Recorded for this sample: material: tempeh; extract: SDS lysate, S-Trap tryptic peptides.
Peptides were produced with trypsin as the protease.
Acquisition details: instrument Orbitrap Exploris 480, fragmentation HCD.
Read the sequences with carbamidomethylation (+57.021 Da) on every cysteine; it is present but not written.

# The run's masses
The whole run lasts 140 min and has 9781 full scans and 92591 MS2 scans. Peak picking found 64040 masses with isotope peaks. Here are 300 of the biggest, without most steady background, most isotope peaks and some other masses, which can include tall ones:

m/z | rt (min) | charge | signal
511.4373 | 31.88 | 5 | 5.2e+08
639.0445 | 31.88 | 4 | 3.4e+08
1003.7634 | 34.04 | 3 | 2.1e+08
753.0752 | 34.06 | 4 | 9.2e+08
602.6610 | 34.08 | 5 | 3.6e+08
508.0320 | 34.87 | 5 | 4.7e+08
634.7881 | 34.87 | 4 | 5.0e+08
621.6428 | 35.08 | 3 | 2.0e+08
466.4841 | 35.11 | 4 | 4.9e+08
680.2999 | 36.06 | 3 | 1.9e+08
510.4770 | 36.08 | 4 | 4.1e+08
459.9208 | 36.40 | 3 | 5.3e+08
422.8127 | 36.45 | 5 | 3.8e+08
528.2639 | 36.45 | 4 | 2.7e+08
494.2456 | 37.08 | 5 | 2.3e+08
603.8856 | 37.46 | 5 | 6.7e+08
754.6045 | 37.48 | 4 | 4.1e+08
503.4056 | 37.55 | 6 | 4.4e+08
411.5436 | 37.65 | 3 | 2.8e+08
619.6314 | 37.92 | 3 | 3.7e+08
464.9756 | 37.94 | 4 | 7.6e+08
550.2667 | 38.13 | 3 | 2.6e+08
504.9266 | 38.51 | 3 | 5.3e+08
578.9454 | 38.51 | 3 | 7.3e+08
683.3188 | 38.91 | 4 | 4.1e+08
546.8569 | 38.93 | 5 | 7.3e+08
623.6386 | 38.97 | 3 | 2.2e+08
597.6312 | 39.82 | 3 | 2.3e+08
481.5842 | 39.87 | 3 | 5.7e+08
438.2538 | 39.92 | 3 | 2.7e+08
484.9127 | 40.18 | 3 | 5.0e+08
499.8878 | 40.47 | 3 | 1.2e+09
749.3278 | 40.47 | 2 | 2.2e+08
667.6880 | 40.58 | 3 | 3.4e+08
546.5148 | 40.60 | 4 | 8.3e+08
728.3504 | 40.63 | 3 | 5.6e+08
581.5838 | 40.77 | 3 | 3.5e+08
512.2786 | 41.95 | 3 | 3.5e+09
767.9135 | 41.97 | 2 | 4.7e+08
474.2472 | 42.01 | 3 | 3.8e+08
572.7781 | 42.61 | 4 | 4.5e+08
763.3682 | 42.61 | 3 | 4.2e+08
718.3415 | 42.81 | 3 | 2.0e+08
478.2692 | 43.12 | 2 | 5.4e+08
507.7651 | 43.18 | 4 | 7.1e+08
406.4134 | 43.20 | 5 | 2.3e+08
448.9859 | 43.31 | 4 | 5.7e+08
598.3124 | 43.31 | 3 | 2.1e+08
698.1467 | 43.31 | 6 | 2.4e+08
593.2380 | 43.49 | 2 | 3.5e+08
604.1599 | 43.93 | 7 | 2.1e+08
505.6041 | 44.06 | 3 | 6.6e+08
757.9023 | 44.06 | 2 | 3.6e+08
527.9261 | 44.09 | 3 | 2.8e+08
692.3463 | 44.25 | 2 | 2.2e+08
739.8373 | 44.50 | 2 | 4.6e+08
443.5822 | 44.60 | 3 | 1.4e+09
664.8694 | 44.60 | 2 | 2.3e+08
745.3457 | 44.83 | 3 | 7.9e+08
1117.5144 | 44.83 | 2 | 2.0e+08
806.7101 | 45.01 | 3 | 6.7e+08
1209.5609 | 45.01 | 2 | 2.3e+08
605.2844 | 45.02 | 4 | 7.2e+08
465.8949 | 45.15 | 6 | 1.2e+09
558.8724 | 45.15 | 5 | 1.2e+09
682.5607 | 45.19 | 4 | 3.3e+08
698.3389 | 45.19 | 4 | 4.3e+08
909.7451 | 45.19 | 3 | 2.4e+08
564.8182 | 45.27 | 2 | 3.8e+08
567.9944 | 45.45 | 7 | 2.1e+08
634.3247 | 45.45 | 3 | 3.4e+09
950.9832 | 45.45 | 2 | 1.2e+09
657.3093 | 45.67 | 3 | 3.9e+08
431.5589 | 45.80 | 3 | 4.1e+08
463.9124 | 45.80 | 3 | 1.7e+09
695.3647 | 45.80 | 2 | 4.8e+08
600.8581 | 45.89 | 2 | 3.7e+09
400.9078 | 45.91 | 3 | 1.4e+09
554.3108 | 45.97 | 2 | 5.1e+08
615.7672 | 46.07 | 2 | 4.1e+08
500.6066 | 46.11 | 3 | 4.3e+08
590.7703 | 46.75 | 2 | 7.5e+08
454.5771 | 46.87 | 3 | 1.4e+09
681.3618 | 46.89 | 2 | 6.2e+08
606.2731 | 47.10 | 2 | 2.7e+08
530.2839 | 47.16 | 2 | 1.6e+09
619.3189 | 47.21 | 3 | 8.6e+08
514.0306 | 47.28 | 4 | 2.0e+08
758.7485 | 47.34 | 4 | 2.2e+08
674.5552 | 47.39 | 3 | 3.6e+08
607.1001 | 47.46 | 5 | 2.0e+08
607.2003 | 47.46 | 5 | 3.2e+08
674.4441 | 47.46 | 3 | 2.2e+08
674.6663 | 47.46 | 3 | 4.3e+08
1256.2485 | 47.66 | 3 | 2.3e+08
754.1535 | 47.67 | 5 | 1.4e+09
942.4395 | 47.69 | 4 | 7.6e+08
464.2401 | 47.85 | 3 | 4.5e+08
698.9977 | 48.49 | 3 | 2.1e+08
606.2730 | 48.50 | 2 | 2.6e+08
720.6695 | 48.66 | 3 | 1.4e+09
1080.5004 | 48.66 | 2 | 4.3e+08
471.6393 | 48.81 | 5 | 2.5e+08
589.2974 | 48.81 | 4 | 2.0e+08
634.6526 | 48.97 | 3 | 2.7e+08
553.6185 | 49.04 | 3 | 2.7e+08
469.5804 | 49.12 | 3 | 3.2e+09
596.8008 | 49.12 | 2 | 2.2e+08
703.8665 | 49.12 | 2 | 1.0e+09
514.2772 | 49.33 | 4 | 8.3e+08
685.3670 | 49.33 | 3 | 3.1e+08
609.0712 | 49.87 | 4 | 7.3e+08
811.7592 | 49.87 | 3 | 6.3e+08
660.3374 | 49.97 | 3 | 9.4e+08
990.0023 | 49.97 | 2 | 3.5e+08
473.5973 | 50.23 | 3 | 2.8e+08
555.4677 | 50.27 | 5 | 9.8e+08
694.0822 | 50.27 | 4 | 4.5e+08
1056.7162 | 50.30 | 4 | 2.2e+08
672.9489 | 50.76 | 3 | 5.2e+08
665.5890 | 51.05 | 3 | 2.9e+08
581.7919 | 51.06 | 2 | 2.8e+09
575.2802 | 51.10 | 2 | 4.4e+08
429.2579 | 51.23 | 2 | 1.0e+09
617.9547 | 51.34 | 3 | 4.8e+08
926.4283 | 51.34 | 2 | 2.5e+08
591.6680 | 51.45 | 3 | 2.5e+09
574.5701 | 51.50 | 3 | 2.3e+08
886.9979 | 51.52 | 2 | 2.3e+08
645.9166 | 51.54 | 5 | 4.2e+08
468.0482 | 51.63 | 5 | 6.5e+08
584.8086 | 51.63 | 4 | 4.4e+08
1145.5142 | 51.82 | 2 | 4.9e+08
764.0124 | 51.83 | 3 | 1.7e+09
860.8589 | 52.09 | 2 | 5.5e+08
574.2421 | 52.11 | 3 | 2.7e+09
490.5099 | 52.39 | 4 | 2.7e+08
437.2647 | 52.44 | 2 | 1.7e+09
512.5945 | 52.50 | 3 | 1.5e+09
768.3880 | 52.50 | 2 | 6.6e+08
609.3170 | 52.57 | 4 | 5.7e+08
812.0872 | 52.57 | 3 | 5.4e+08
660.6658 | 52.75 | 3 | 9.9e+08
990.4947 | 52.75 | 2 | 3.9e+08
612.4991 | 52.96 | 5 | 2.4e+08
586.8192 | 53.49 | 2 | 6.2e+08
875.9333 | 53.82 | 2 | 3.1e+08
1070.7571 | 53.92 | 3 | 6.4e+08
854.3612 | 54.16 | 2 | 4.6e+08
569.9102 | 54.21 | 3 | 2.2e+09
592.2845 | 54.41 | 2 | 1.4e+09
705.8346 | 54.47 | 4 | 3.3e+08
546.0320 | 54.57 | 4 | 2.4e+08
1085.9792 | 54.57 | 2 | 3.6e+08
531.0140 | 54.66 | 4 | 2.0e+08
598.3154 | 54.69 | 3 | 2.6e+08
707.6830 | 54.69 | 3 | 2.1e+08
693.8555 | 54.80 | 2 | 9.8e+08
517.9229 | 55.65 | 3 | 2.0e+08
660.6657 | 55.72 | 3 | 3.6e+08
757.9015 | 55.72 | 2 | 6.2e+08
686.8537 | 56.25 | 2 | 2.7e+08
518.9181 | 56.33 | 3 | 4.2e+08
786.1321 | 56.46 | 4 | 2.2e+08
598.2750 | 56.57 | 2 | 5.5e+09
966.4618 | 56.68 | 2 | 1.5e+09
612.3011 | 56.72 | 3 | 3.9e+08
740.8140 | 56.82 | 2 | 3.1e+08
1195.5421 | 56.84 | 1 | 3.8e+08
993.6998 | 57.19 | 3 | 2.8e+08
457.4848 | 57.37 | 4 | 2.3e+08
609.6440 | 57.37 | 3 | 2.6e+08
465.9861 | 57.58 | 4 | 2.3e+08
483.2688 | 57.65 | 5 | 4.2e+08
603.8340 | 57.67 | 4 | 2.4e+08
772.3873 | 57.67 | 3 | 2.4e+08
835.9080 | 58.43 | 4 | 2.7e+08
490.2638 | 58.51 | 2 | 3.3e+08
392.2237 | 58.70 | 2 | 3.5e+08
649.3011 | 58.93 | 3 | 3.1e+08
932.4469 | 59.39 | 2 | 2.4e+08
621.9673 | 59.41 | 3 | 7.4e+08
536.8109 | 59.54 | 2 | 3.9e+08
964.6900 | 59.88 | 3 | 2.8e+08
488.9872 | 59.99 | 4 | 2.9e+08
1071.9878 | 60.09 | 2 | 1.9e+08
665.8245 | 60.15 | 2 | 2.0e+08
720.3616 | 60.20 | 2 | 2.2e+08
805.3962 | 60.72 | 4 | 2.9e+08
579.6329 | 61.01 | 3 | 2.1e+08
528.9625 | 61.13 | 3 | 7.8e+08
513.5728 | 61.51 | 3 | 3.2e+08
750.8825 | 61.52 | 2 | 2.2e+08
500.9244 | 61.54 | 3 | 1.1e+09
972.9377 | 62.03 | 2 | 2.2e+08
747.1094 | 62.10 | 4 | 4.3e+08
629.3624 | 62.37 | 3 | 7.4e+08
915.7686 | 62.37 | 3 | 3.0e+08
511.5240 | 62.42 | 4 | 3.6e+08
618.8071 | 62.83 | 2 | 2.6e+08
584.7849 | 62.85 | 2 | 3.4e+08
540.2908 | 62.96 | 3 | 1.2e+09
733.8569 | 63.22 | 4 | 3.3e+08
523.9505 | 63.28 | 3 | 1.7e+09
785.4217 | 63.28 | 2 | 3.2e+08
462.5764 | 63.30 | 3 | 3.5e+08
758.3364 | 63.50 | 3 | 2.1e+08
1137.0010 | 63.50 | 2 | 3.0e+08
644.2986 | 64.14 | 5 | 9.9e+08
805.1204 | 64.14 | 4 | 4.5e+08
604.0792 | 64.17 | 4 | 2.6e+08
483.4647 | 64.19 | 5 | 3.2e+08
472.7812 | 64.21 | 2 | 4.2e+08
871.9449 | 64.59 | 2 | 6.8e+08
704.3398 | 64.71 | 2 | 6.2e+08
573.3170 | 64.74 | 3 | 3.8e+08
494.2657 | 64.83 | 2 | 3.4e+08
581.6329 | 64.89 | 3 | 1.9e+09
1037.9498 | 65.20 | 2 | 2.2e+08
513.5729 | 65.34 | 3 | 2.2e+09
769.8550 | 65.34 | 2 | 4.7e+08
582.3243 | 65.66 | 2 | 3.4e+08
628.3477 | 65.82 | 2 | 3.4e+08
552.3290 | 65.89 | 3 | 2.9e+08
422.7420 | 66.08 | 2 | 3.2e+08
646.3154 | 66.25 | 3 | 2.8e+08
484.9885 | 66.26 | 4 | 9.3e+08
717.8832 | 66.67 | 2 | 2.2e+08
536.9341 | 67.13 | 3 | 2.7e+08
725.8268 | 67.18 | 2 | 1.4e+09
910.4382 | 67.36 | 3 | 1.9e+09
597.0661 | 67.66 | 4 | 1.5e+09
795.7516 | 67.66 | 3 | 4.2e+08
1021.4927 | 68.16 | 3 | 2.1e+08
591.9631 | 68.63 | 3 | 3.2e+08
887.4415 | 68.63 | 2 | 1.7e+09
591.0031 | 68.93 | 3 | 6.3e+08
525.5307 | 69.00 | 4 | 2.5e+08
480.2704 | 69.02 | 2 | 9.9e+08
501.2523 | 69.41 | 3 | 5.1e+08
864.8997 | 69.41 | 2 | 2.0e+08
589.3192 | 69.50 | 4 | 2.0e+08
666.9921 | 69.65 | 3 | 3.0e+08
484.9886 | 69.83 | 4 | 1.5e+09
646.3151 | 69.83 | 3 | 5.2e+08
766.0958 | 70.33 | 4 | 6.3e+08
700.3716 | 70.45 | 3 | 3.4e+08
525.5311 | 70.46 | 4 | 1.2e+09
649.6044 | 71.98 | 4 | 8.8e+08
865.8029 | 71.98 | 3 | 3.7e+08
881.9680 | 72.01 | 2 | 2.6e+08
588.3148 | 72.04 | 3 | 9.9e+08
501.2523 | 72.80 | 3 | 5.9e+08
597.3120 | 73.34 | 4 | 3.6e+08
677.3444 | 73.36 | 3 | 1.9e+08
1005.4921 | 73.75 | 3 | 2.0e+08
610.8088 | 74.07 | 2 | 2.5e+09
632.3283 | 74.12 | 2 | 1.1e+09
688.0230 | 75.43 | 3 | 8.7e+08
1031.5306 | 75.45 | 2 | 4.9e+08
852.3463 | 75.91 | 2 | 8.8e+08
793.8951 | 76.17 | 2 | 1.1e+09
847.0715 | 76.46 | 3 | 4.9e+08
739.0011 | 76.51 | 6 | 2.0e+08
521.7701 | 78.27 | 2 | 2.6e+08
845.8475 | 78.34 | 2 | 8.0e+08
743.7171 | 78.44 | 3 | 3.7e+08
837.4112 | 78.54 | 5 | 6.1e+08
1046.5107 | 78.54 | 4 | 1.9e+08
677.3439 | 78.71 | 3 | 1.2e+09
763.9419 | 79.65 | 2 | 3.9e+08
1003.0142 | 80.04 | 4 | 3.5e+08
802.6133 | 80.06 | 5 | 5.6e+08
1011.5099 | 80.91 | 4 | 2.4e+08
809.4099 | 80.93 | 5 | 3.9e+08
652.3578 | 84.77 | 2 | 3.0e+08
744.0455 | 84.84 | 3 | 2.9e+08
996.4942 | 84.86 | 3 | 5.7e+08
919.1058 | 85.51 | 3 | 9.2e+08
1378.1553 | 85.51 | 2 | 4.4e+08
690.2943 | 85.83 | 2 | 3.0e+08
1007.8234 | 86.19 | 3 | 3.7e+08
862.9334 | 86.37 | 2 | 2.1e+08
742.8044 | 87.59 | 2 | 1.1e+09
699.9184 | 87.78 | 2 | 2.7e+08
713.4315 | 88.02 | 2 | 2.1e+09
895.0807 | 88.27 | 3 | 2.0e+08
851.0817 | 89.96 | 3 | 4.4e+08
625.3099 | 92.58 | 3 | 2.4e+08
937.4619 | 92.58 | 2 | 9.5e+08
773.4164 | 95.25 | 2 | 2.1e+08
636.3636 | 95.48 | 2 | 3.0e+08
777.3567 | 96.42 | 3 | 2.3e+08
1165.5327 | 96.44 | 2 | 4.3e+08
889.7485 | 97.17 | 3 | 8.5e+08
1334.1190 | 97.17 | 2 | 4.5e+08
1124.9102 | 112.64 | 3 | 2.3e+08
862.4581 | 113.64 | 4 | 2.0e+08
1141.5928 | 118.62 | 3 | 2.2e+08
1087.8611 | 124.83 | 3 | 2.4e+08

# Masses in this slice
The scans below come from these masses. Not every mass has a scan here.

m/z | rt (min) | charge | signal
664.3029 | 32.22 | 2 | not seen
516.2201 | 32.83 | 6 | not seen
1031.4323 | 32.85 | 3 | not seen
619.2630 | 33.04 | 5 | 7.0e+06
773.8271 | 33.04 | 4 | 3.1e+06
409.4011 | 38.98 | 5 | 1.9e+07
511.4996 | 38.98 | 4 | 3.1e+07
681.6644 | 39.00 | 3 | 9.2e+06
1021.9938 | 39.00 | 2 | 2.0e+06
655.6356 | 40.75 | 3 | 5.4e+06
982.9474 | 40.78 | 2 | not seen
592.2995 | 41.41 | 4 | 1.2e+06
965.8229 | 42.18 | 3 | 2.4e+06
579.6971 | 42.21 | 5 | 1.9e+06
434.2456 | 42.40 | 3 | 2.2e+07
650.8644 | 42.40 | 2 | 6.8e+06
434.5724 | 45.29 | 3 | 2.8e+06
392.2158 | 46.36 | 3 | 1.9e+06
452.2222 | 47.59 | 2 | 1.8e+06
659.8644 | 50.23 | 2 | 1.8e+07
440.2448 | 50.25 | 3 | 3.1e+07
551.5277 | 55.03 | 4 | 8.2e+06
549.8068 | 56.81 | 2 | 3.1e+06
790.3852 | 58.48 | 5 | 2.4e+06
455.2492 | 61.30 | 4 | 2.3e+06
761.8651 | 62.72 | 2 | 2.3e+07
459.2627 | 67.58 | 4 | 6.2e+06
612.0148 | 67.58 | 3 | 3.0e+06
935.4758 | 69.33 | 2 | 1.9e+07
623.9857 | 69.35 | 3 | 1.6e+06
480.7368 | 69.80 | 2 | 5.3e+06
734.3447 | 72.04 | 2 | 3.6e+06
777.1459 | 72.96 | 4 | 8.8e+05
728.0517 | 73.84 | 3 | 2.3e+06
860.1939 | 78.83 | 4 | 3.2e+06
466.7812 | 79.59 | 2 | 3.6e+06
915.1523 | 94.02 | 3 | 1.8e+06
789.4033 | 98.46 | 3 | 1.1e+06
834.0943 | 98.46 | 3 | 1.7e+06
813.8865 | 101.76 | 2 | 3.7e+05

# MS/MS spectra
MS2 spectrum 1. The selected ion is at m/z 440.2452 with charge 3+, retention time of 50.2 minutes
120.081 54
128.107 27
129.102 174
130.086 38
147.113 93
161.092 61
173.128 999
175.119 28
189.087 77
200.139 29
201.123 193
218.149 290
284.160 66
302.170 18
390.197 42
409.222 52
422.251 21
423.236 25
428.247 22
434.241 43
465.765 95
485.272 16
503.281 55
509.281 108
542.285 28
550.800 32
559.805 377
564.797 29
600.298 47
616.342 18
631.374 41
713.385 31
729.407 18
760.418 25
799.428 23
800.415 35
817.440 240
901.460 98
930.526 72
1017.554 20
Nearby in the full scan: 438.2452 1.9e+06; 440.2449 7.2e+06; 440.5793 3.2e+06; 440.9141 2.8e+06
Peaks accounted for:
147.113,y1
218.149,y2
390.197,y4
503.281,y5
631.374,y6
760.418,y7
817.440,y8
409.222,y8^2
930.526,y9
465.765,y9^2
1017.554,y10
509.281,y10^2
559.805,y11^2
616.342,y12^2
201.123,b2
302.170,b3
129.102,y1-H2O
130.086,y1-NH3
200.139,y2-H2O
485.272,y5-H2O
800.415,y8-NH3
550.800,y11-H2O^2
284.160,b3-H2O
542.285,b11-H2O^2
173.128,a2
434.241,precursor-H2O^3
161.092,internal TS-CO
189.087,internal TS
428.247,internal IGEK
Shortlist:
#1 SLTSIGEKLGDAK - very high

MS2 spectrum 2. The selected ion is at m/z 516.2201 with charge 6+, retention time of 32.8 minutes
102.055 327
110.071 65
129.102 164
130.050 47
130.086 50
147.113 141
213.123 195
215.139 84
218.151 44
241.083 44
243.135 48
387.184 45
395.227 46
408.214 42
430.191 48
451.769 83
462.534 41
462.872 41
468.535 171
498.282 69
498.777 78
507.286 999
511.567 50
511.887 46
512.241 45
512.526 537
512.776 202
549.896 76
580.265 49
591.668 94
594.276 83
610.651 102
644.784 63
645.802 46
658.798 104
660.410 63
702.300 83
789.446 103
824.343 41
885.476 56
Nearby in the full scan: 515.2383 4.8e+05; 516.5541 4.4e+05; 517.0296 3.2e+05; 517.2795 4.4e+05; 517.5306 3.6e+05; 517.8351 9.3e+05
Peaks accounted for:
213.123,y2
408.214,y7^2
594.276,y10^2
658.798,y11^2
580.265,b10^2
387.184,b10^3
644.784,b11^2
430.191,b11^3
702.300,b12^2
468.535,b12^3
824.343,b14^2
549.896,b14^3
102.055,immonium E
110.071,immonium H
Shortlist:
#1 RPSHGKHEDDEDEDEEEDQPRPDHPP - high

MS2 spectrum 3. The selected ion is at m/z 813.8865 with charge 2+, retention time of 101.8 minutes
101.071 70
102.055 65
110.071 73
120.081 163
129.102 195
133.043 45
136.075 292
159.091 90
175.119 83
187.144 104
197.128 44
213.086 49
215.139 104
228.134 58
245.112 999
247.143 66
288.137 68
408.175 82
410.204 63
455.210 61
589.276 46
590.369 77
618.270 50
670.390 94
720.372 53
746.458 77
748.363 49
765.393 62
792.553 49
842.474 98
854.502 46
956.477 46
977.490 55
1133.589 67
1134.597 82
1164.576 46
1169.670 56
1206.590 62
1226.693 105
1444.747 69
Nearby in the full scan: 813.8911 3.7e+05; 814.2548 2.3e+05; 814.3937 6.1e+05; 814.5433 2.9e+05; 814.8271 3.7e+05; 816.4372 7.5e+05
Peaks accounted for:
245.112,y2
408.175,y3
247.143,b2
410.204,b3
765.393,b7
748.363,b7-NH3
213.086,internal PD
455.210,internal PDIE
618.270,internal PDIEY
102.055,immonium E
120.081,immonium F
136.075,immonium Y
Shortlist:
#1 VFYLAGNPDIEYPE - high

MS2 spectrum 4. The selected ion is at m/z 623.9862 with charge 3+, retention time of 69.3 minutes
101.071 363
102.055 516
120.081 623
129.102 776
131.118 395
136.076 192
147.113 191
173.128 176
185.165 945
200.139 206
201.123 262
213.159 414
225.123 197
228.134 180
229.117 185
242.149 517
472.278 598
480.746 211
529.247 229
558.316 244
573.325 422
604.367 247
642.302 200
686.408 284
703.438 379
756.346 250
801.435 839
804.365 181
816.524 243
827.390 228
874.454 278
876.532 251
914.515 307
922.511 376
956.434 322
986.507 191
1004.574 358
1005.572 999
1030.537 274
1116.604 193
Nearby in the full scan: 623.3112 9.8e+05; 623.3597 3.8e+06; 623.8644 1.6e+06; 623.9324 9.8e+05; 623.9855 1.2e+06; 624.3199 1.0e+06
Peaks accounted for:
147.113,y1
472.278,y4
573.325,y5
686.408,y6
801.435,y7
914.515,y8
201.123,b2
642.302,b7
756.346,b9
827.390,b10
956.434,b11
129.102,y1-H2O
173.128,a2
102.055,immonium E
Shortlist:
#1 VTDPTGAGGAEIDITPVEK - very high

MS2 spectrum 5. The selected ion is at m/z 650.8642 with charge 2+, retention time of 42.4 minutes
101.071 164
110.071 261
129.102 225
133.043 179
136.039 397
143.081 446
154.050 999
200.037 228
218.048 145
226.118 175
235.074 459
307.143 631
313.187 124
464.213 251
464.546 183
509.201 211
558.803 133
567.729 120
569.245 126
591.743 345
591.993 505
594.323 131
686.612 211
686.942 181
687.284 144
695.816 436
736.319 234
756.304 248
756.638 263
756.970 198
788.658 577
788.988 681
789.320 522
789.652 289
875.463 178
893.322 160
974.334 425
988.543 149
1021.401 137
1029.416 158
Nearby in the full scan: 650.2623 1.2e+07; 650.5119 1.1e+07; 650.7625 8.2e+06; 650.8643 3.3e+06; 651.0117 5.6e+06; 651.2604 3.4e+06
Peaks accounted for:
875.463,y7
988.543,y8
558.803,y9^2
594.323,y10^2
313.187,b3
101.071,immonium Q
Shortlist:
#1 LAQIENKLSER - high

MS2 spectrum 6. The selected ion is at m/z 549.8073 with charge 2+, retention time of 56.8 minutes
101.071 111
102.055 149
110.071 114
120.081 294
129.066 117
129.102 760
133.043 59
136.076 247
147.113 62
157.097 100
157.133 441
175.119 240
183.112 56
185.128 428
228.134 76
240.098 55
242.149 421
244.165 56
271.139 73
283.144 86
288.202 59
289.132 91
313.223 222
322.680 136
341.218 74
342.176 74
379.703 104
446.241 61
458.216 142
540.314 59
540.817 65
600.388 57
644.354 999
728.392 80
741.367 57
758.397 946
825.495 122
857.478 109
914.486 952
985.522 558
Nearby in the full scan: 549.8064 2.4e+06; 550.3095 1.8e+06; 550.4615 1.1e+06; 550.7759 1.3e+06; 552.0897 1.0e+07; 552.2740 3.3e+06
Peaks accounted for:
175.119,y1
288.202,y2
644.354,y5
322.680,y5^2
758.397,y6
379.703,y6^2
914.486,y8
985.522,y9
185.128,b2
242.149,b3
341.218,b4
741.367,y6-NH3
157.133,a2
313.223,a4
101.071,internal AG-CO
129.066,internal AG
129.102,internal GV-CO
157.097,internal GV
228.134,internal AGV
271.139,internal GVN
342.176,internal AGVN
133.043,immonium C(cam)
Shortlist:
#1 IAGVNPCVIR - very high

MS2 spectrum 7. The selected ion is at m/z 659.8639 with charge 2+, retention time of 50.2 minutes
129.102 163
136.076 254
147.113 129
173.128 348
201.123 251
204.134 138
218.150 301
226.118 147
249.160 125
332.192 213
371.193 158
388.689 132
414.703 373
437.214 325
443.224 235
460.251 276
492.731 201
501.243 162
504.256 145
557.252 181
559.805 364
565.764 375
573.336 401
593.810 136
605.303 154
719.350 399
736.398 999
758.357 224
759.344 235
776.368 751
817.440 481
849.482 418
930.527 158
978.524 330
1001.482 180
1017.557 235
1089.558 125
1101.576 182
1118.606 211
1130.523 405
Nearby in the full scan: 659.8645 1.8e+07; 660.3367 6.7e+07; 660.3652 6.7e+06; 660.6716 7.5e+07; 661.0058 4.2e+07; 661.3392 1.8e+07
The same neutral mass as scan 1, at another charge and at about the same time. Recurring here: scan 1's b2, y1, y2, y8, y9, y10 and y11^2.
Peaks accounted for:
147.113,y1
218.150,y2
817.440,y8
930.527,y9
1017.557,y10
1118.606,y11
559.805,y11^2
201.123,b2
1101.576,b11
129.102,y1-H2O
371.193,b4-H2O
173.128,a2
Shortlist:
#1 SLTSIGEKLGDAK - very high
Another precursor seems to contribute: RPSYTNGPQEIYIQQGK (3+, m/z 660.34): y2 204.134, y3 332.192, y4 460.251, b4 504.256, y5 573.336, b5 605.303, b6 719.350, y6 736.398, b7 776.368, y7 849.482, y8 978.524, b9 1001.482, b10 1130.523

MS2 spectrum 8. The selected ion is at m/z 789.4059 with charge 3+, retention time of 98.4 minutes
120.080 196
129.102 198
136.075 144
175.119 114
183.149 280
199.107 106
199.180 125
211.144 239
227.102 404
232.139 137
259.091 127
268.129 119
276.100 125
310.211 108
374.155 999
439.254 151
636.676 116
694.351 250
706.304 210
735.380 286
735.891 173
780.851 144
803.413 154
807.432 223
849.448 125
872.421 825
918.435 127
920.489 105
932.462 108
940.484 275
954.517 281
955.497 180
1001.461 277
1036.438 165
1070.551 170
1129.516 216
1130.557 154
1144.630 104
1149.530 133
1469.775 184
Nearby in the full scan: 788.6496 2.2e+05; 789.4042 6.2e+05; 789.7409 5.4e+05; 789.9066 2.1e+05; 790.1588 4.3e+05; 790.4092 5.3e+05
Peaks accounted for:
374.155,y3
940.484,b19^2
259.091,y2-H2O
Shortlist:
#1 TNDRPSIGNLAGANSLLNALPEE - low

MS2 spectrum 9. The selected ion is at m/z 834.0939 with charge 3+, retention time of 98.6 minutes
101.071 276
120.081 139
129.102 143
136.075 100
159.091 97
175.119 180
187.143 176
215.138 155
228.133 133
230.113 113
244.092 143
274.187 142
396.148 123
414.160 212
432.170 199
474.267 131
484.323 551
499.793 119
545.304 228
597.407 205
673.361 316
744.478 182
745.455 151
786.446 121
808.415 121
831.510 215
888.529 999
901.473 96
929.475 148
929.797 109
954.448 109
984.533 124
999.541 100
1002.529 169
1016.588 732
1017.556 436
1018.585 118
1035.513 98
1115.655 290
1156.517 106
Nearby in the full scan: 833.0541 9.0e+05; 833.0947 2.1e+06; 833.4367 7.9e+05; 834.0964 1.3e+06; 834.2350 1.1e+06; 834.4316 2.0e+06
Peaks accounted for:
175.119,y1
274.187,y2
484.323,y4
597.407,y5
744.478,y6
831.510,y7
888.529,y8
1016.588,y9
1115.655,y10
244.092,b3
432.170,b5
1156.517,b12
499.793,y9-H2O^2
414.160,b5-H2O
101.071,a2
228.133,internal QV
230.113,internal TQ
120.081,immonium F
Shortlist:
#1 AGDSTPEELANATQVQGSFLPIVR - very high

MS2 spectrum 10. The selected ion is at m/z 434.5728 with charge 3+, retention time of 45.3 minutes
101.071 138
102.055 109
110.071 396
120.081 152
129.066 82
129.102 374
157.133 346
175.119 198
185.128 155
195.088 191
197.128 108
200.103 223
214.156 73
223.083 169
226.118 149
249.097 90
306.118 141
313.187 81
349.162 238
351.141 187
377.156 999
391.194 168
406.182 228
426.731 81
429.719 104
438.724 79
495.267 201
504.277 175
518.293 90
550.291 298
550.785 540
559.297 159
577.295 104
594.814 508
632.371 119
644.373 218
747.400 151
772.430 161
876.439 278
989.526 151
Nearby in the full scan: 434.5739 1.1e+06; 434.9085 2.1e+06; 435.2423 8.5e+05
Against scan 5, this peptide measures about 0.98 Da heavier. Shared peaks include scan 5's b3. Moved by the same mass, divided by the ion's charge: that scan's y7 to 876.439, y8 to 989.526, y9^2 to 559.297, y10^2 to 594.814.
Peaks accounted for:
175.119,y1
391.194,y3
504.277,y4
632.371,y5
747.400,y6
876.439,y7
438.724,y7^2
989.526,y8
495.267,y8^2
559.297,y9^2
594.814,y10^2
185.128,b2
313.187,b3
429.719,y7-H2O^2
550.291,y9-H2O^2
550.785,y9-NH3^2
157.133,a2
200.103,internal AQ
101.071,immonium Q
102.055,immonium E
Shortlist:
#1 LAQIEN[Deamidated]KLSER - very high

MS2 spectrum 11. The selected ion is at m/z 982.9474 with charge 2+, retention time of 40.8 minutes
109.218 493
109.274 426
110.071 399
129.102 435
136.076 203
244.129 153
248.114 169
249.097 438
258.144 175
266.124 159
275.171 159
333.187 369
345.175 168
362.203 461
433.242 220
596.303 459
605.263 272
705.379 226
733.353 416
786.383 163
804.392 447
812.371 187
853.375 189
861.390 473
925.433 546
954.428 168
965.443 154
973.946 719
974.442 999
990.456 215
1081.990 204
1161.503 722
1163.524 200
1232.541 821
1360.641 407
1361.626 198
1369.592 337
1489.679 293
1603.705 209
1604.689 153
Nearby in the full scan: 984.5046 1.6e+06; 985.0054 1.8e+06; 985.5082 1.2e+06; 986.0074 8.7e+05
Peaks accounted for:
275.171,y2
362.203,y3
433.242,y4
596.303,y5
812.371,y7
1161.503,y10
1232.541,y11
1360.641,y12
1489.679,y13
861.390,y15^2
925.433,y16^2
244.129,b2
345.175,b3
605.263,b5
733.353,b6
804.392,b7
990.456,b9
1369.592,b12
1603.705,b14
129.102,y1-H2O
258.144,y2-NH3
786.383,b7-H2O
973.946,precursor-H2O^2
974.442,precursor-NH3^2
136.076,immonium Y
Shortlist:
#1 DKTMEKAGEYTDYASQK - very high

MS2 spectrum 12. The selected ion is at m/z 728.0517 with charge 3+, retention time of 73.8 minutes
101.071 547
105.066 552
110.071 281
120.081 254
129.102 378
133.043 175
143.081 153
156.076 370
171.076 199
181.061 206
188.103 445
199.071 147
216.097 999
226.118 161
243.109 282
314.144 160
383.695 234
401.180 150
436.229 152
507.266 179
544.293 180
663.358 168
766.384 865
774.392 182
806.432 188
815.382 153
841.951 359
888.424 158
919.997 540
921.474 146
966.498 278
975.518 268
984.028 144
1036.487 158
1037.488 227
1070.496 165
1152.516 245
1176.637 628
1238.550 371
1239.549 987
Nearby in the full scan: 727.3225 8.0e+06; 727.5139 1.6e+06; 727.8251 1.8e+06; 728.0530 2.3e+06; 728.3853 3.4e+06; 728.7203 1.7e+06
Peaks accounted for:
156.076,y1
243.109,y2
314.144,y3
766.384,y7
383.695,y7^2
966.498,y9
1176.637,y11
806.432,y16^2
841.951,y17^2
919.997,y19^2
984.028,y20^2
216.097,b2
401.180,b4
975.518,y20-NH3^2
199.071,b2-NH3
188.103,a2
101.071,immonium Q
110.071,immonium H
Shortlist:
#1 NTQGVAGLGHAPISLPNQLASH - very high

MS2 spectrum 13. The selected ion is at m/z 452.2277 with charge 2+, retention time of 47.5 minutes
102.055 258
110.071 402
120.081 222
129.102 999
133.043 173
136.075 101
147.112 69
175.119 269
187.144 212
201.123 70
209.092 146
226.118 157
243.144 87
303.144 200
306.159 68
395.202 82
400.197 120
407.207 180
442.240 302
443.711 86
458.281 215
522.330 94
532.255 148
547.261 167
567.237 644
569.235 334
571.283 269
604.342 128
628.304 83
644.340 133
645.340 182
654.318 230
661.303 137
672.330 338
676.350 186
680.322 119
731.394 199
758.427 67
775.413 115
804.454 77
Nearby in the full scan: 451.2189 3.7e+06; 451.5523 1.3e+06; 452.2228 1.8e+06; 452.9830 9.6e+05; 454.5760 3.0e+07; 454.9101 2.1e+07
Peaks accounted for:
303.144,y2
547.261,y4
661.303,y5
395.202,y6^2
243.144,b2
226.118,b2-NH3
443.711,precursor-NH3^2
110.071,immonium H
120.081,immonium F
Shortlist:
#1 NKNPFHF - moderate

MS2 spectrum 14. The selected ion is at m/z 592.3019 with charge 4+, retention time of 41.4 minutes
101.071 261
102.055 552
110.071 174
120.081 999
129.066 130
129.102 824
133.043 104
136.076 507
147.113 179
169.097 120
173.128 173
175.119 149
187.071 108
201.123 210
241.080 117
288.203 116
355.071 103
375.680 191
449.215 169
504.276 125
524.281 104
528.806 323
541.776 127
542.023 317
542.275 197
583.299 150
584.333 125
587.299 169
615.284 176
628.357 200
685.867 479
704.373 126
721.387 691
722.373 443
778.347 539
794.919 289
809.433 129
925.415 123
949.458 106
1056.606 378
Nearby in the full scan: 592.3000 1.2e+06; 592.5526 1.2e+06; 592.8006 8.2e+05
Peaks accounted for:
147.113,y1
1056.606,y9
528.806,y9^2
628.357,y11^2
685.867,y12^2
721.387,y13^2
794.919,y14^2
615.284,b5
778.347,b6
925.415,b7
129.102,y1-H2O
187.071,internal AD
101.071,immonium Q
102.055,immonium E
120.081,immonium F
136.076,immonium Y
Shortlist:
#1 NQRESYFADAQPLQKEEGKK - high

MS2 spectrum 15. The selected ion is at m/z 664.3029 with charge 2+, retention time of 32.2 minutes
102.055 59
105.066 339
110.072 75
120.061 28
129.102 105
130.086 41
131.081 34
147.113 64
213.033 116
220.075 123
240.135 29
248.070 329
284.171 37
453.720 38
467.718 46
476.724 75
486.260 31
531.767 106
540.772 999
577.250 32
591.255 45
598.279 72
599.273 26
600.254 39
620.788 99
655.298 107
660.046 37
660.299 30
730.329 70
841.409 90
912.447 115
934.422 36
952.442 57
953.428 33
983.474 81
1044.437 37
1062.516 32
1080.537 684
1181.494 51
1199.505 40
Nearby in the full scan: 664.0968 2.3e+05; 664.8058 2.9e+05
Peaks accounted for:
147.113,y1
284.171,y2
598.279,y5
841.409,y7
912.447,y8
1080.537,y10
540.772,y10^2
620.788,y11^2
248.070,b2
730.329,b7
1044.437,b10
1181.494,b11
591.255,b11^2
129.102,y1-H2O
130.086,y1-NH3
531.767,y10-H2O^2
220.075,a2
655.298,precursor-H2O^2
240.135,internal PAA
110.072,immonium H
Shortlist:
#1 SCPAASRPGCHK - very high

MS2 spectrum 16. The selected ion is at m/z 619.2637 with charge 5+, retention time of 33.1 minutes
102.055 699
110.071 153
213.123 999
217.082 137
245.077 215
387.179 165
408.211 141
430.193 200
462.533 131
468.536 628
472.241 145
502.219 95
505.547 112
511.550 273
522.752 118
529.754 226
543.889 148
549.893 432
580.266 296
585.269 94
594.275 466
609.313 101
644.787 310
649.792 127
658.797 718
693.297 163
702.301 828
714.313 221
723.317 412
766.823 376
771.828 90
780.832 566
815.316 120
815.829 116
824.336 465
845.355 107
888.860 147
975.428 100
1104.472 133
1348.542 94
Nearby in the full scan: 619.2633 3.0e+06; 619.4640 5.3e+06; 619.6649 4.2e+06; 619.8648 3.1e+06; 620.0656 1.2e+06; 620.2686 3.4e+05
The same neutral mass as scan 2, in a different charge state and at about the same time. Recurring here: scan 2's b12^2, b12^3, b14^2, b14^3, y2, y7^2, y10^2 and y11^2.
Peaks accounted for:
213.123,y2
408.211,y7^2
472.241,y8^2
529.754,y9^2
594.275,y10^2
658.797,y11^2
723.317,y12^2
780.832,y13^2
845.355,y14^2
522.752,b9^2
580.266,b10^2
387.179,b10^3
644.787,b11^2
430.193,b11^3
702.301,b12^2
468.536,b12^3
766.823,b13^2
511.550,b13^3
824.336,b14^2
549.893,b14^3
888.860,b15^2
585.269,y10-H2O^2
649.792,y11-H2O^2
714.313,y12-H2O^2
771.828,y13-H2O^2
693.297,b12-H2O^2
815.829,b14-NH3^2
217.082,internal ED-CO
245.077,internal ED
102.055,immonium E
110.071,immonium H
Shortlist:
#1 RPSHGKHEDDEDEDEEEDQPRPDHPP - high

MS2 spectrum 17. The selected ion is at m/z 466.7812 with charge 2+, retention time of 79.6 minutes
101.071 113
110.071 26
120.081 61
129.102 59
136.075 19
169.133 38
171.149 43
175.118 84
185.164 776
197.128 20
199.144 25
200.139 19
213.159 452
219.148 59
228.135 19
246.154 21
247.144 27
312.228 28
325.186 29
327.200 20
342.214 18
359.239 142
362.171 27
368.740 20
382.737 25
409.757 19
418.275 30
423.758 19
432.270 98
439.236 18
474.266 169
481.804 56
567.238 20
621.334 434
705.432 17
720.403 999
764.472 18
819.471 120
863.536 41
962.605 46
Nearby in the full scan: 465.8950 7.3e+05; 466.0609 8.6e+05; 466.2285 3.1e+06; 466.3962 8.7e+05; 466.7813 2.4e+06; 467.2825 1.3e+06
Peaks accounted for:
175.118,y1
246.154,y2
359.239,y3
474.266,y4
621.334,y5
720.403,y6
819.471,y7
213.159,b2
312.228,b3
342.214,y3-NH3
185.164,a2
171.149,internal VV-CO
199.144,internal VV
219.148,internal VF-CO
247.144,internal VF
362.171,internal VFD
120.081,immonium F
Shortlist:
#1 LVVFDLAR - very high

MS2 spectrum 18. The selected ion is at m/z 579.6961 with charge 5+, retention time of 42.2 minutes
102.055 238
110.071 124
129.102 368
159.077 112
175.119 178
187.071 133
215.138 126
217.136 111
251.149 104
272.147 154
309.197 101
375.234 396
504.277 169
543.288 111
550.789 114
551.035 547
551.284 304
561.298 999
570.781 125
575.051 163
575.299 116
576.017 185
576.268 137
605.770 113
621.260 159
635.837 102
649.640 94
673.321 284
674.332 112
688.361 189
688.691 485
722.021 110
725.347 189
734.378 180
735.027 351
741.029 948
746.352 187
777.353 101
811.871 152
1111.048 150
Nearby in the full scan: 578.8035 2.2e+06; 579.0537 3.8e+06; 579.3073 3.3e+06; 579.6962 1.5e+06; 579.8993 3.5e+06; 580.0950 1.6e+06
Peaks accounted for:
175.119,y1
375.234,y3
504.277,y4
561.298,y5
722.021,b19^3
1111.048,b20^2
741.029,b20^3
543.288,y5-H2O
272.147,y5-H2O^2
102.055,a1
215.138,a2
Shortlist:
#1 ELEAKKPSQPQEAEERPSEGIGETVR - low

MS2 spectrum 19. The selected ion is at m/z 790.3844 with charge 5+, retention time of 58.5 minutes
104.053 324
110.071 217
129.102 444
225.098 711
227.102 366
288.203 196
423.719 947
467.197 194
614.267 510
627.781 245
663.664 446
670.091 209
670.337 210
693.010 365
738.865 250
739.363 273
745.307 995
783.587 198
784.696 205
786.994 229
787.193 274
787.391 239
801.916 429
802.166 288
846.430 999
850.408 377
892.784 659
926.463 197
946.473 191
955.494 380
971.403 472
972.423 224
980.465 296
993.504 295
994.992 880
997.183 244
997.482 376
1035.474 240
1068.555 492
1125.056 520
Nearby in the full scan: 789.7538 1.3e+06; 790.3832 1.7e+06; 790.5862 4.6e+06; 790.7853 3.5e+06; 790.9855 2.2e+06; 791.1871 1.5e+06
Peaks accounted for:
846.430,y8
423.719,y8^2
670.337,y12^2
738.865,y13^2
946.473,y17^2
994.992,y18^2
663.664,y18^3
1125.056,y20^2
892.784,y24^3
926.463,y25^3
225.098,b2
467.197,b4
614.267,b5
745.307,b6
971.403,b8
850.408,b15^2
980.465,b17^2
129.102,y1-H2O
627.781,b11-H2O^2
227.102,internal PE
104.053,immonium M
110.071,immonium H
739.363,y13^2+i
Shortlist:
#1 SHNQFMPELSTPTKTPYPSTNIHDQHLPQQSSATK - high

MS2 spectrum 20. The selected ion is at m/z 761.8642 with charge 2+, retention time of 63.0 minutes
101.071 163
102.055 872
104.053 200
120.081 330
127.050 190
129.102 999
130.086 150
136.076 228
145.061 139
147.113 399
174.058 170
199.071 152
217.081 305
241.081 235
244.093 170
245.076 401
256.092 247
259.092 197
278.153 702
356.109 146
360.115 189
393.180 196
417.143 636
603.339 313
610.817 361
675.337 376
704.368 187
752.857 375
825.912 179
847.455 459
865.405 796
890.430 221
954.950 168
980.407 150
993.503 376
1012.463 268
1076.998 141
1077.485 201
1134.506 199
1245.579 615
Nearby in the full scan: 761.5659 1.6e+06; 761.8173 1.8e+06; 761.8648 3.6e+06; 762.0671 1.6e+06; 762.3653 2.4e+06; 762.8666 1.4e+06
Peaks accounted for:
147.113,y1
278.153,y2
393.180,y3
865.405,y8
993.503,y9
610.817,y12^2
675.337,y13^2
174.058,b1
417.143,b4
1245.579,b12
129.102,y1-H2O
130.086,y1-NH3
752.857,precursor-H2O^2
127.050,internal GS-H2O
145.061,internal GS
244.093,internal QD
101.071,immonium Q
102.055,immonium E
104.053,immonium M
Shortlist:
#1 [Acetyl]-MEGGLKGSSLQDMK - very high

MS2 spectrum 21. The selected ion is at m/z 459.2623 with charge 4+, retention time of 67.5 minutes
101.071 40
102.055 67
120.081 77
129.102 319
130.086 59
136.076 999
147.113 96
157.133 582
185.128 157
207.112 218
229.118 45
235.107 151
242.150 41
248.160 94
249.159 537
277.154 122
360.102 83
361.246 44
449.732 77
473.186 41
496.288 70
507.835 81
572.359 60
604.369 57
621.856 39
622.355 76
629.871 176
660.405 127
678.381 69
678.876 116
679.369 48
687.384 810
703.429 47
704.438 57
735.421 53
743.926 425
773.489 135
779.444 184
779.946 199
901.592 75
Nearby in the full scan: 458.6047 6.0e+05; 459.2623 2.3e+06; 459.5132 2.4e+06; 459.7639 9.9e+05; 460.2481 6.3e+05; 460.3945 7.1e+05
Peaks accounted for:
147.113,y1
248.160,y2
361.246,y3
660.405,y6
773.489,y7
901.592,y8
507.835,y9^2
572.359,y10^2
629.871,y11^2
687.384,y12^2
743.926,y13^2
496.288,y13^3
779.444,y14^2
277.154,b2
129.102,y1-H2O
130.086,y1-NH3
678.381,y12-H2O^2
678.876,y12-NH3^2
735.421,y13-NH3^2
249.159,a2
157.133,internal AL-CO
185.128,internal AL
207.112,internal YA-CO
229.118,internal LD
235.107,internal YA
360.102,internal DDE
473.186,internal LDDE
102.055,immonium E
136.076,immonium Y
779.946,y14^2+i
Shortlist:
#1 LYALDDELKLGNKLTK - very high

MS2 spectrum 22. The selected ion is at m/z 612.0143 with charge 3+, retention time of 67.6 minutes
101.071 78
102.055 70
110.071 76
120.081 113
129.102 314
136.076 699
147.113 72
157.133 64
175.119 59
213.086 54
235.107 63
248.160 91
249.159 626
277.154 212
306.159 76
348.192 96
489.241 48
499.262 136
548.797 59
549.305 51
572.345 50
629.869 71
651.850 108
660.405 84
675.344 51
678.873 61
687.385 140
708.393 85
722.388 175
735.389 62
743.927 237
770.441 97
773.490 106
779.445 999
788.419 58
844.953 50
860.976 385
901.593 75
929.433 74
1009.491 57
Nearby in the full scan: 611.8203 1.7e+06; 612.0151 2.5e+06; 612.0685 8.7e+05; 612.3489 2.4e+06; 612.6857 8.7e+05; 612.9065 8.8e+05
The same neutral mass as scan 21, at another charge and at about the same time. Recurring here: that scan's y1, y2, y6, y7, y11^2, y12^2, y13^2 and y14^2.
Peaks accounted for:
147.113,y1
248.160,y2
660.405,y6
773.490,y7
629.869,y11^2
687.385,y12^2
743.927,y13^2
779.445,y14^2
860.976,y15^2
277.154,b2
348.192,b3
129.102,y1-H2O
678.873,y12-NH3^2
770.441,y14-H2O^2
249.159,a2
235.107,internal YA
102.055,immonium E
136.076,immonium Y
Shortlist:
#1 LYALDDELKLGNKLTK - very high

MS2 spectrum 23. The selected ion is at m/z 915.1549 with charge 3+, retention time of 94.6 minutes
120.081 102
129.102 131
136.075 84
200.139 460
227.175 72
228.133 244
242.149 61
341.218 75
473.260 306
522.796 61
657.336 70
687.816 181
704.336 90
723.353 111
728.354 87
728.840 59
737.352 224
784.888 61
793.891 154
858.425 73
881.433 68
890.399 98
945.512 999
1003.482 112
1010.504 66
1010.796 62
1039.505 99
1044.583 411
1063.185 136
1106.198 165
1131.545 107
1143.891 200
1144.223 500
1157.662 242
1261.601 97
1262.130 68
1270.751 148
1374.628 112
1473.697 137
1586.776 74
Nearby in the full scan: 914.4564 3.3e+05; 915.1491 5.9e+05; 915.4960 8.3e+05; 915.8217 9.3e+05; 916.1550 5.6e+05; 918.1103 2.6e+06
Peaks accounted for:
945.512,y9
473.260,y9^2
1044.583,y10
522.796,y10^2
1157.662,y11
1270.751,y12
704.336,b6
890.399,b8
1003.482,b9
1131.545,b10
1374.628,b13
687.816,b13^2
1473.697,b14
737.352,b14^2
1586.776,b15
793.891,b15^2
129.102,y1-H2O
200.139,y2-H2O
728.840,b14-NH3^2
784.888,b15-H2O^2
227.175,internal LI
242.149,internal LQ
657.336,internal PQNFAV
120.081,immonium F
Shortlist:
#1 GERVFDGELQEGGVLIVPQNFAVAAK - high

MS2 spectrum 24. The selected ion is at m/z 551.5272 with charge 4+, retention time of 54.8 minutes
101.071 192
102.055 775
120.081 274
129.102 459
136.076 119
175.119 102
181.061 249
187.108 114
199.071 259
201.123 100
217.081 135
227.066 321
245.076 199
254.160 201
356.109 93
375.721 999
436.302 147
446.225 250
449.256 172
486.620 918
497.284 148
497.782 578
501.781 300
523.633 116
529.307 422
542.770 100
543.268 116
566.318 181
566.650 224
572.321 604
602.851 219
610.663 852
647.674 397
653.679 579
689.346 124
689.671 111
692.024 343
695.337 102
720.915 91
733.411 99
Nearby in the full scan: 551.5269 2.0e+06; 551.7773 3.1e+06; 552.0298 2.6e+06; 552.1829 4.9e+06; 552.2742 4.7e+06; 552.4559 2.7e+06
Peaks accounted for:
175.119,y1
497.284,y4
375.721,y6^2
449.256,y7^2
497.782,y8^2
602.851,y10^2
486.620,y12^3
529.307,y13^3
572.321,y14^3
610.663,y15^3
653.679,y16^3
692.024,y17^3
245.076,b2
254.160,y2-H2O
733.411,y6-NH3
720.915,y12-NH3^2
227.066,b2-H2O
356.109,b3-H2O
102.055,a1
217.081,a2
101.071,immonium Q
120.081,immonium F
Shortlist:
#1 EDEDEQPRPIPFPRPQPR - very high

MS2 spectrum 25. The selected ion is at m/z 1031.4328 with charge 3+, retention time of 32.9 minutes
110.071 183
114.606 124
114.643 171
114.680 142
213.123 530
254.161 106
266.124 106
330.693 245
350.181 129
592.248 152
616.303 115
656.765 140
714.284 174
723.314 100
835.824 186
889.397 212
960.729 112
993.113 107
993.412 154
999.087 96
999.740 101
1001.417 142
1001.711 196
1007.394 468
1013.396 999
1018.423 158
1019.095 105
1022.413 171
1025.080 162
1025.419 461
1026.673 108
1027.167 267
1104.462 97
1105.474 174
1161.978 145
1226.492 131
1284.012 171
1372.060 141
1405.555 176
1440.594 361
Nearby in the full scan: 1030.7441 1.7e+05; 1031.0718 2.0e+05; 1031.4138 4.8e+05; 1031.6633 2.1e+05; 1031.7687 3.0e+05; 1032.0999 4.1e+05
Peaks accounted for:
213.123,y2
350.181,y3
723.314,y12^2
254.161,b2
1372.060,b23^2
1440.594,b24^2
1025.419,precursor-H2O^3
110.071,immonium H
Shortlist:
#1 RPSHGKHEDDEDEDEEEDQPRPDHPP - low

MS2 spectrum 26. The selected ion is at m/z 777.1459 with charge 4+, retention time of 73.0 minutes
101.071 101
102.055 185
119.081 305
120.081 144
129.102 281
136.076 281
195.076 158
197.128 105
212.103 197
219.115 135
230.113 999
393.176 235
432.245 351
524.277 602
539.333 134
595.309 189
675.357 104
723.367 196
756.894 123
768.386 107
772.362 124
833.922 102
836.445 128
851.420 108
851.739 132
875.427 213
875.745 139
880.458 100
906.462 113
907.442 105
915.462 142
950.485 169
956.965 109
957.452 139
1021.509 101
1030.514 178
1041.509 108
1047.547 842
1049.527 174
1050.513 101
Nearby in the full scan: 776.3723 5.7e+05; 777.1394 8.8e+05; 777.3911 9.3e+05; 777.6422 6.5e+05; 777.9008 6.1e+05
Peaks accounted for:
432.245,y4
595.309,y5
723.367,y6
836.445,y7
950.485,y8
1047.547,y9
524.277,y9^2
230.113,b2
393.176,b3
129.102,y1-H2O
1030.514,y9-NH3
212.103,b2-H2O
197.128,internal PV
101.071,immonium Q
102.055,immonium E
120.081,immonium F
136.076,immonium Y
Shortlist:
#1 TQYPLSGSHDKFAPVLSTEPNIQYPSTK - high

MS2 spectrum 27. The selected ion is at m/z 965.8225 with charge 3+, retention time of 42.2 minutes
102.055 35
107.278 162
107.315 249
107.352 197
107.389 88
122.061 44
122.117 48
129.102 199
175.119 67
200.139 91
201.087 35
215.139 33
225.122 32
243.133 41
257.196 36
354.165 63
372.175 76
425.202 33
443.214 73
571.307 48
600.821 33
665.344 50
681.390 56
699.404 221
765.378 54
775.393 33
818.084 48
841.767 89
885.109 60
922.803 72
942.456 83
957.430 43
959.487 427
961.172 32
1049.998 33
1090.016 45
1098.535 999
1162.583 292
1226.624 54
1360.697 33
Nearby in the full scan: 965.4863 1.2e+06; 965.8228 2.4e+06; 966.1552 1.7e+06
Peaks accounted for:
175.119,y1
600.821,y11^2
665.344,y12^2
765.378,y14^2
942.456,y17^2
1049.998,y19^2
1098.535,y20^2
1162.583,y21^2
1226.624,y22^2
841.767,y23^3
243.133,b2
372.175,b3
443.214,b4
571.307,b5
699.404,b6
1090.016,y20-NH3^2
225.122,b2-H2O
354.165,b3-H2O
425.202,b4-H2O
681.390,b6-H2O
102.055,a1
215.139,a2
959.487,precursor-H2O^3
200.139,internal AK
201.087,internal EA
257.196,internal KK
Shortlist:
#1 ELEAKKPSQPQEAEERPSEGIGETVR via the M+1 peak - high

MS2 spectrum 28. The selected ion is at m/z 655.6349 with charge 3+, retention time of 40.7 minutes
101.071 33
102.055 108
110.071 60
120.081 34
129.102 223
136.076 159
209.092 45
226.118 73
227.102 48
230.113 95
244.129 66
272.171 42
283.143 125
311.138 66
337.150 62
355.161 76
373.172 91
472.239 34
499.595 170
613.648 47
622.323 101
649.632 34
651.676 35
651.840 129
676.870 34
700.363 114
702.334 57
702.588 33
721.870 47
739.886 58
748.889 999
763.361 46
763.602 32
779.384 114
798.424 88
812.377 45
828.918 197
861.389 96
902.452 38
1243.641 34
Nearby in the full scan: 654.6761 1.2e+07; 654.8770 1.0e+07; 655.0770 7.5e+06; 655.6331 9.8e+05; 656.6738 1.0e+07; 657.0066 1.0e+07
The same neutral mass as scan 11, at another charge and at about the same time. Shared peaks include that scan's b2, y7 and y15^2.
Peaks accounted for:
812.377,y7
861.389,y15^2
244.129,b2
129.102,y1-H2O
226.118,b2-H2O
227.102,b2-NH3
649.632,precursor-H2O^3
101.071,immonium Q
102.055,immonium E
136.076,immonium Y
Shortlist:
#1 DKTMEKAGEYTDYASQK - low

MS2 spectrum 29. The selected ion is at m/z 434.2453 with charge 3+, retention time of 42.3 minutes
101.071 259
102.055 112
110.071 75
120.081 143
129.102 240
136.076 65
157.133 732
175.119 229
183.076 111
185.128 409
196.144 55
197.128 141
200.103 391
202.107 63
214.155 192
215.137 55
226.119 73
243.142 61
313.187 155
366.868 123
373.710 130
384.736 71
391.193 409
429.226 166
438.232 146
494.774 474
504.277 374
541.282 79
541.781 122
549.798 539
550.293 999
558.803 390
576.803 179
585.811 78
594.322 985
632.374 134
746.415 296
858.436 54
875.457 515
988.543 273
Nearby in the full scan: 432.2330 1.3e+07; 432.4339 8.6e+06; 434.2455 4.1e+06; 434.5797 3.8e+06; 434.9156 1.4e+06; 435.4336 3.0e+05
Same neutral mass as scan 5, in a different charge state and at about the same time. Recurring here: that scan's b3, y7, y8, y9^2 and y10^2.
Peaks accounted for:
175.119,y1
391.193,y3
504.277,y4
632.374,y5
746.415,y6
373.710,y6^2
875.457,y7
438.232,y7^2
988.543,y8
494.774,y8^2
558.803,y9^2
594.322,y10^2
185.128,b2
313.187,b3
858.436,y7-NH3
429.226,y7-H2O^2
549.798,y9-H2O^2
550.293,y9-NH3^2
585.811,y10-NH3^2
157.133,a2
200.103,internal AQ
243.142,internal NK
101.071,immonium Q
102.055,immonium E
Shortlist:
#1 LAQIENKLSER - very high

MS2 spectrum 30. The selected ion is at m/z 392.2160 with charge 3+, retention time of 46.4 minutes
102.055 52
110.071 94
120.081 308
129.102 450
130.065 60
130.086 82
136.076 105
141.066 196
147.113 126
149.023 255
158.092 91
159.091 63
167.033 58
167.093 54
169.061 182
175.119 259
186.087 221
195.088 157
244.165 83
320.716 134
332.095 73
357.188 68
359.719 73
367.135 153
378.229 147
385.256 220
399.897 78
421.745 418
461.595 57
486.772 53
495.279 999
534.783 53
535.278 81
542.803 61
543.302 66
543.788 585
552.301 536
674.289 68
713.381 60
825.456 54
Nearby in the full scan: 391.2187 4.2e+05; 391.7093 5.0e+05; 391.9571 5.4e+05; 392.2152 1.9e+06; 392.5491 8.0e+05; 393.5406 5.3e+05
Peaks accounted for:
175.119,y1
385.256,y3
320.716,y5^2
378.229,y6^2
421.745,y7^2
495.279,y8^2
552.301,y9^2
186.087,b2
825.456,y7-NH3
543.788,y9-NH3^2
169.061,b2-NH3
674.289,b6-NH3
158.092,a2
120.081,immonium F
Shortlist:
#1 ANFSDRVPIR - very high

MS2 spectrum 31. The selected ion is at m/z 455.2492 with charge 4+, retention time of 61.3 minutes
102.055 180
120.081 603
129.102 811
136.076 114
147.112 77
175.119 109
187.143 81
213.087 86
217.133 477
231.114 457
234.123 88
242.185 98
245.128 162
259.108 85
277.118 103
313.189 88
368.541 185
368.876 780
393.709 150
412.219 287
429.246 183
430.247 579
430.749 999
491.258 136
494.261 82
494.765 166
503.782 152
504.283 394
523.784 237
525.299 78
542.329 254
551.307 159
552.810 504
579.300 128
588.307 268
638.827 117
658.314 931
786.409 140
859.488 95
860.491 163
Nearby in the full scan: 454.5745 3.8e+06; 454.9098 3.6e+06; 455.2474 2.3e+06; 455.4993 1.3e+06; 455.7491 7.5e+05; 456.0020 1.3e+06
Peaks accounted for:
175.119,y1
658.314,y6
786.409,y7
393.709,y7^2
523.784,y9^2
588.307,y10^2
638.827,y11^2
429.246,b4
542.329,b5
579.300,y10-H2O^2
412.219,b4-NH3
525.299,b5-NH3
313.189,b6-H2O^2
102.055,immonium E
120.081,immonium F
Shortlist:
#1 KSVNITEFLKPAEGER - high

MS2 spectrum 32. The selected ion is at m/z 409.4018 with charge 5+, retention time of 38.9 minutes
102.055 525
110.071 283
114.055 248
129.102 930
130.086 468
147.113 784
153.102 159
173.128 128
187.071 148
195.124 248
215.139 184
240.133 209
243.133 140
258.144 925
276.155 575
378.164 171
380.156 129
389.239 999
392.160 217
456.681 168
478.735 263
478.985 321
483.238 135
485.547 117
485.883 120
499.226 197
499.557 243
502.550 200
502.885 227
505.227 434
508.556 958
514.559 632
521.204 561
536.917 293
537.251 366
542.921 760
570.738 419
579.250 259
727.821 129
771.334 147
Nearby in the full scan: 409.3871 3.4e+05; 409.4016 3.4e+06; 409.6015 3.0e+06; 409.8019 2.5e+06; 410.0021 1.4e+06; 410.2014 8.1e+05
Peaks accounted for:
147.113,y1
276.155,y2
389.239,y3
195.124,y3^2
114.055,b1
380.156,b3
392.160,b6^2
456.681,b7^2
521.204,b8^2
570.738,b9^2
727.821,b12^2
485.547,b12^3
771.334,b13^2
514.559,b13^3
129.102,y1-H2O
130.086,y1-NH3
258.144,y2-H2O
187.071,internal GE
215.139,internal LE-CO
243.133,internal LE
102.055,immonium E
110.071,immonium H
485.883,b12^3+i
Shortlist:
#1 [Acetyl]-AEHHEHEEVKGESLLEK - very high

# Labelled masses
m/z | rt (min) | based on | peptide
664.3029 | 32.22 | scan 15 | SCPAASRPGCHK
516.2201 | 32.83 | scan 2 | RPSHGKHEDDEDEDEEEDQPRPDHPP
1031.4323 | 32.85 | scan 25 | RPSHGKHEDDEDEDEEEDQPRPDHPP (uncertain)
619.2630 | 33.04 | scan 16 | RPSHGKHEDDEDEDEEEDQPRPDHPP
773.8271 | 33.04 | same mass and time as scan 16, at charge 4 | RPSHGKHEDDEDEDEEEDQPRPDHPP
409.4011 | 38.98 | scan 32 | [Acetyl]-AEHHEHEEVKGESLLEK
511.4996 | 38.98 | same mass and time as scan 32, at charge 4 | [Acetyl]-AEHHEHEEVKGESLLEK
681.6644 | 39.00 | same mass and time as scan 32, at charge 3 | [Acetyl]-AEHHEHEEVKGESLLEK
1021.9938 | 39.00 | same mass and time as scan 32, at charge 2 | [Acetyl]-AEHHEHEEVKGESLLEK
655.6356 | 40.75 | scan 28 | DKTMEKAGEYTDYASQK (uncertain)
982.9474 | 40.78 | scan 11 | DKTMEKAGEYTDYASQK
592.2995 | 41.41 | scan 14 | NQRESYFADAQPLQKEEGKK
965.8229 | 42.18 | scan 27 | ELEAKKPSQPQEAEERPSEGIGETVR via the M+1 peak
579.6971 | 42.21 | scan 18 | ELEAKKPSQPQEAEERPSEGIGETVR (uncertain)
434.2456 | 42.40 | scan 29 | LAQIENKLSER
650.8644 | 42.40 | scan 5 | LAQIENKLSER
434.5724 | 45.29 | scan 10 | LAQIEN[Deamidated]KLSER
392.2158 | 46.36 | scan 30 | ANFSDRVPIR
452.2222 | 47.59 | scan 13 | NKNPFHF (uncertain)
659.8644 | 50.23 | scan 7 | SLTSIGEKLGDAK
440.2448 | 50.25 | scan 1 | SLTSIGEKLGDAK
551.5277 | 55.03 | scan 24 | EDEDEQPRPIPFPRPQPR
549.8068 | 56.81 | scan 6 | IAGVNPCVIR
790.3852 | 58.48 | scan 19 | SHNQFMPELSTPTKTPYPSTNIHDQHLPQQSSATK
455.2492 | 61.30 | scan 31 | KSVNITEFLKPAEGER
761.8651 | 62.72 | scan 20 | [Acetyl]-MEGGLKGSSLQDMK
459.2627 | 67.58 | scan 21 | LYALDDELKLGNKLTK
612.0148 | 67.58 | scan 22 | LYALDDELKLGNKLTK
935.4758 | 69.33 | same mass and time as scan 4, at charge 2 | VTDPTGAGGAEIDITPVEK
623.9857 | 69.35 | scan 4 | VTDPTGAGGAEIDITPVEK
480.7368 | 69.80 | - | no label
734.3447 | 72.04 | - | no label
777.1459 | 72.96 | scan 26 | TQYPLSGSHDKFAPVLSTEPNIQYPSTK
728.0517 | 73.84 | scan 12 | NTQGVAGLGHAPISLPNQLASH
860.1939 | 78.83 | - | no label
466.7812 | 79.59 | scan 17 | LVVFDLAR
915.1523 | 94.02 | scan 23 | GERVFDGELQEGGVLIVPQNFAVAAK
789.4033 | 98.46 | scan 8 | TNDRPSIGNLAGANSLLNALPEE (uncertain)
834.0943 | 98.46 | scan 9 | AGDSTPEELANATQVQGSFLPIVR
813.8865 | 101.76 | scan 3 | VFYLAGNPDIEYPE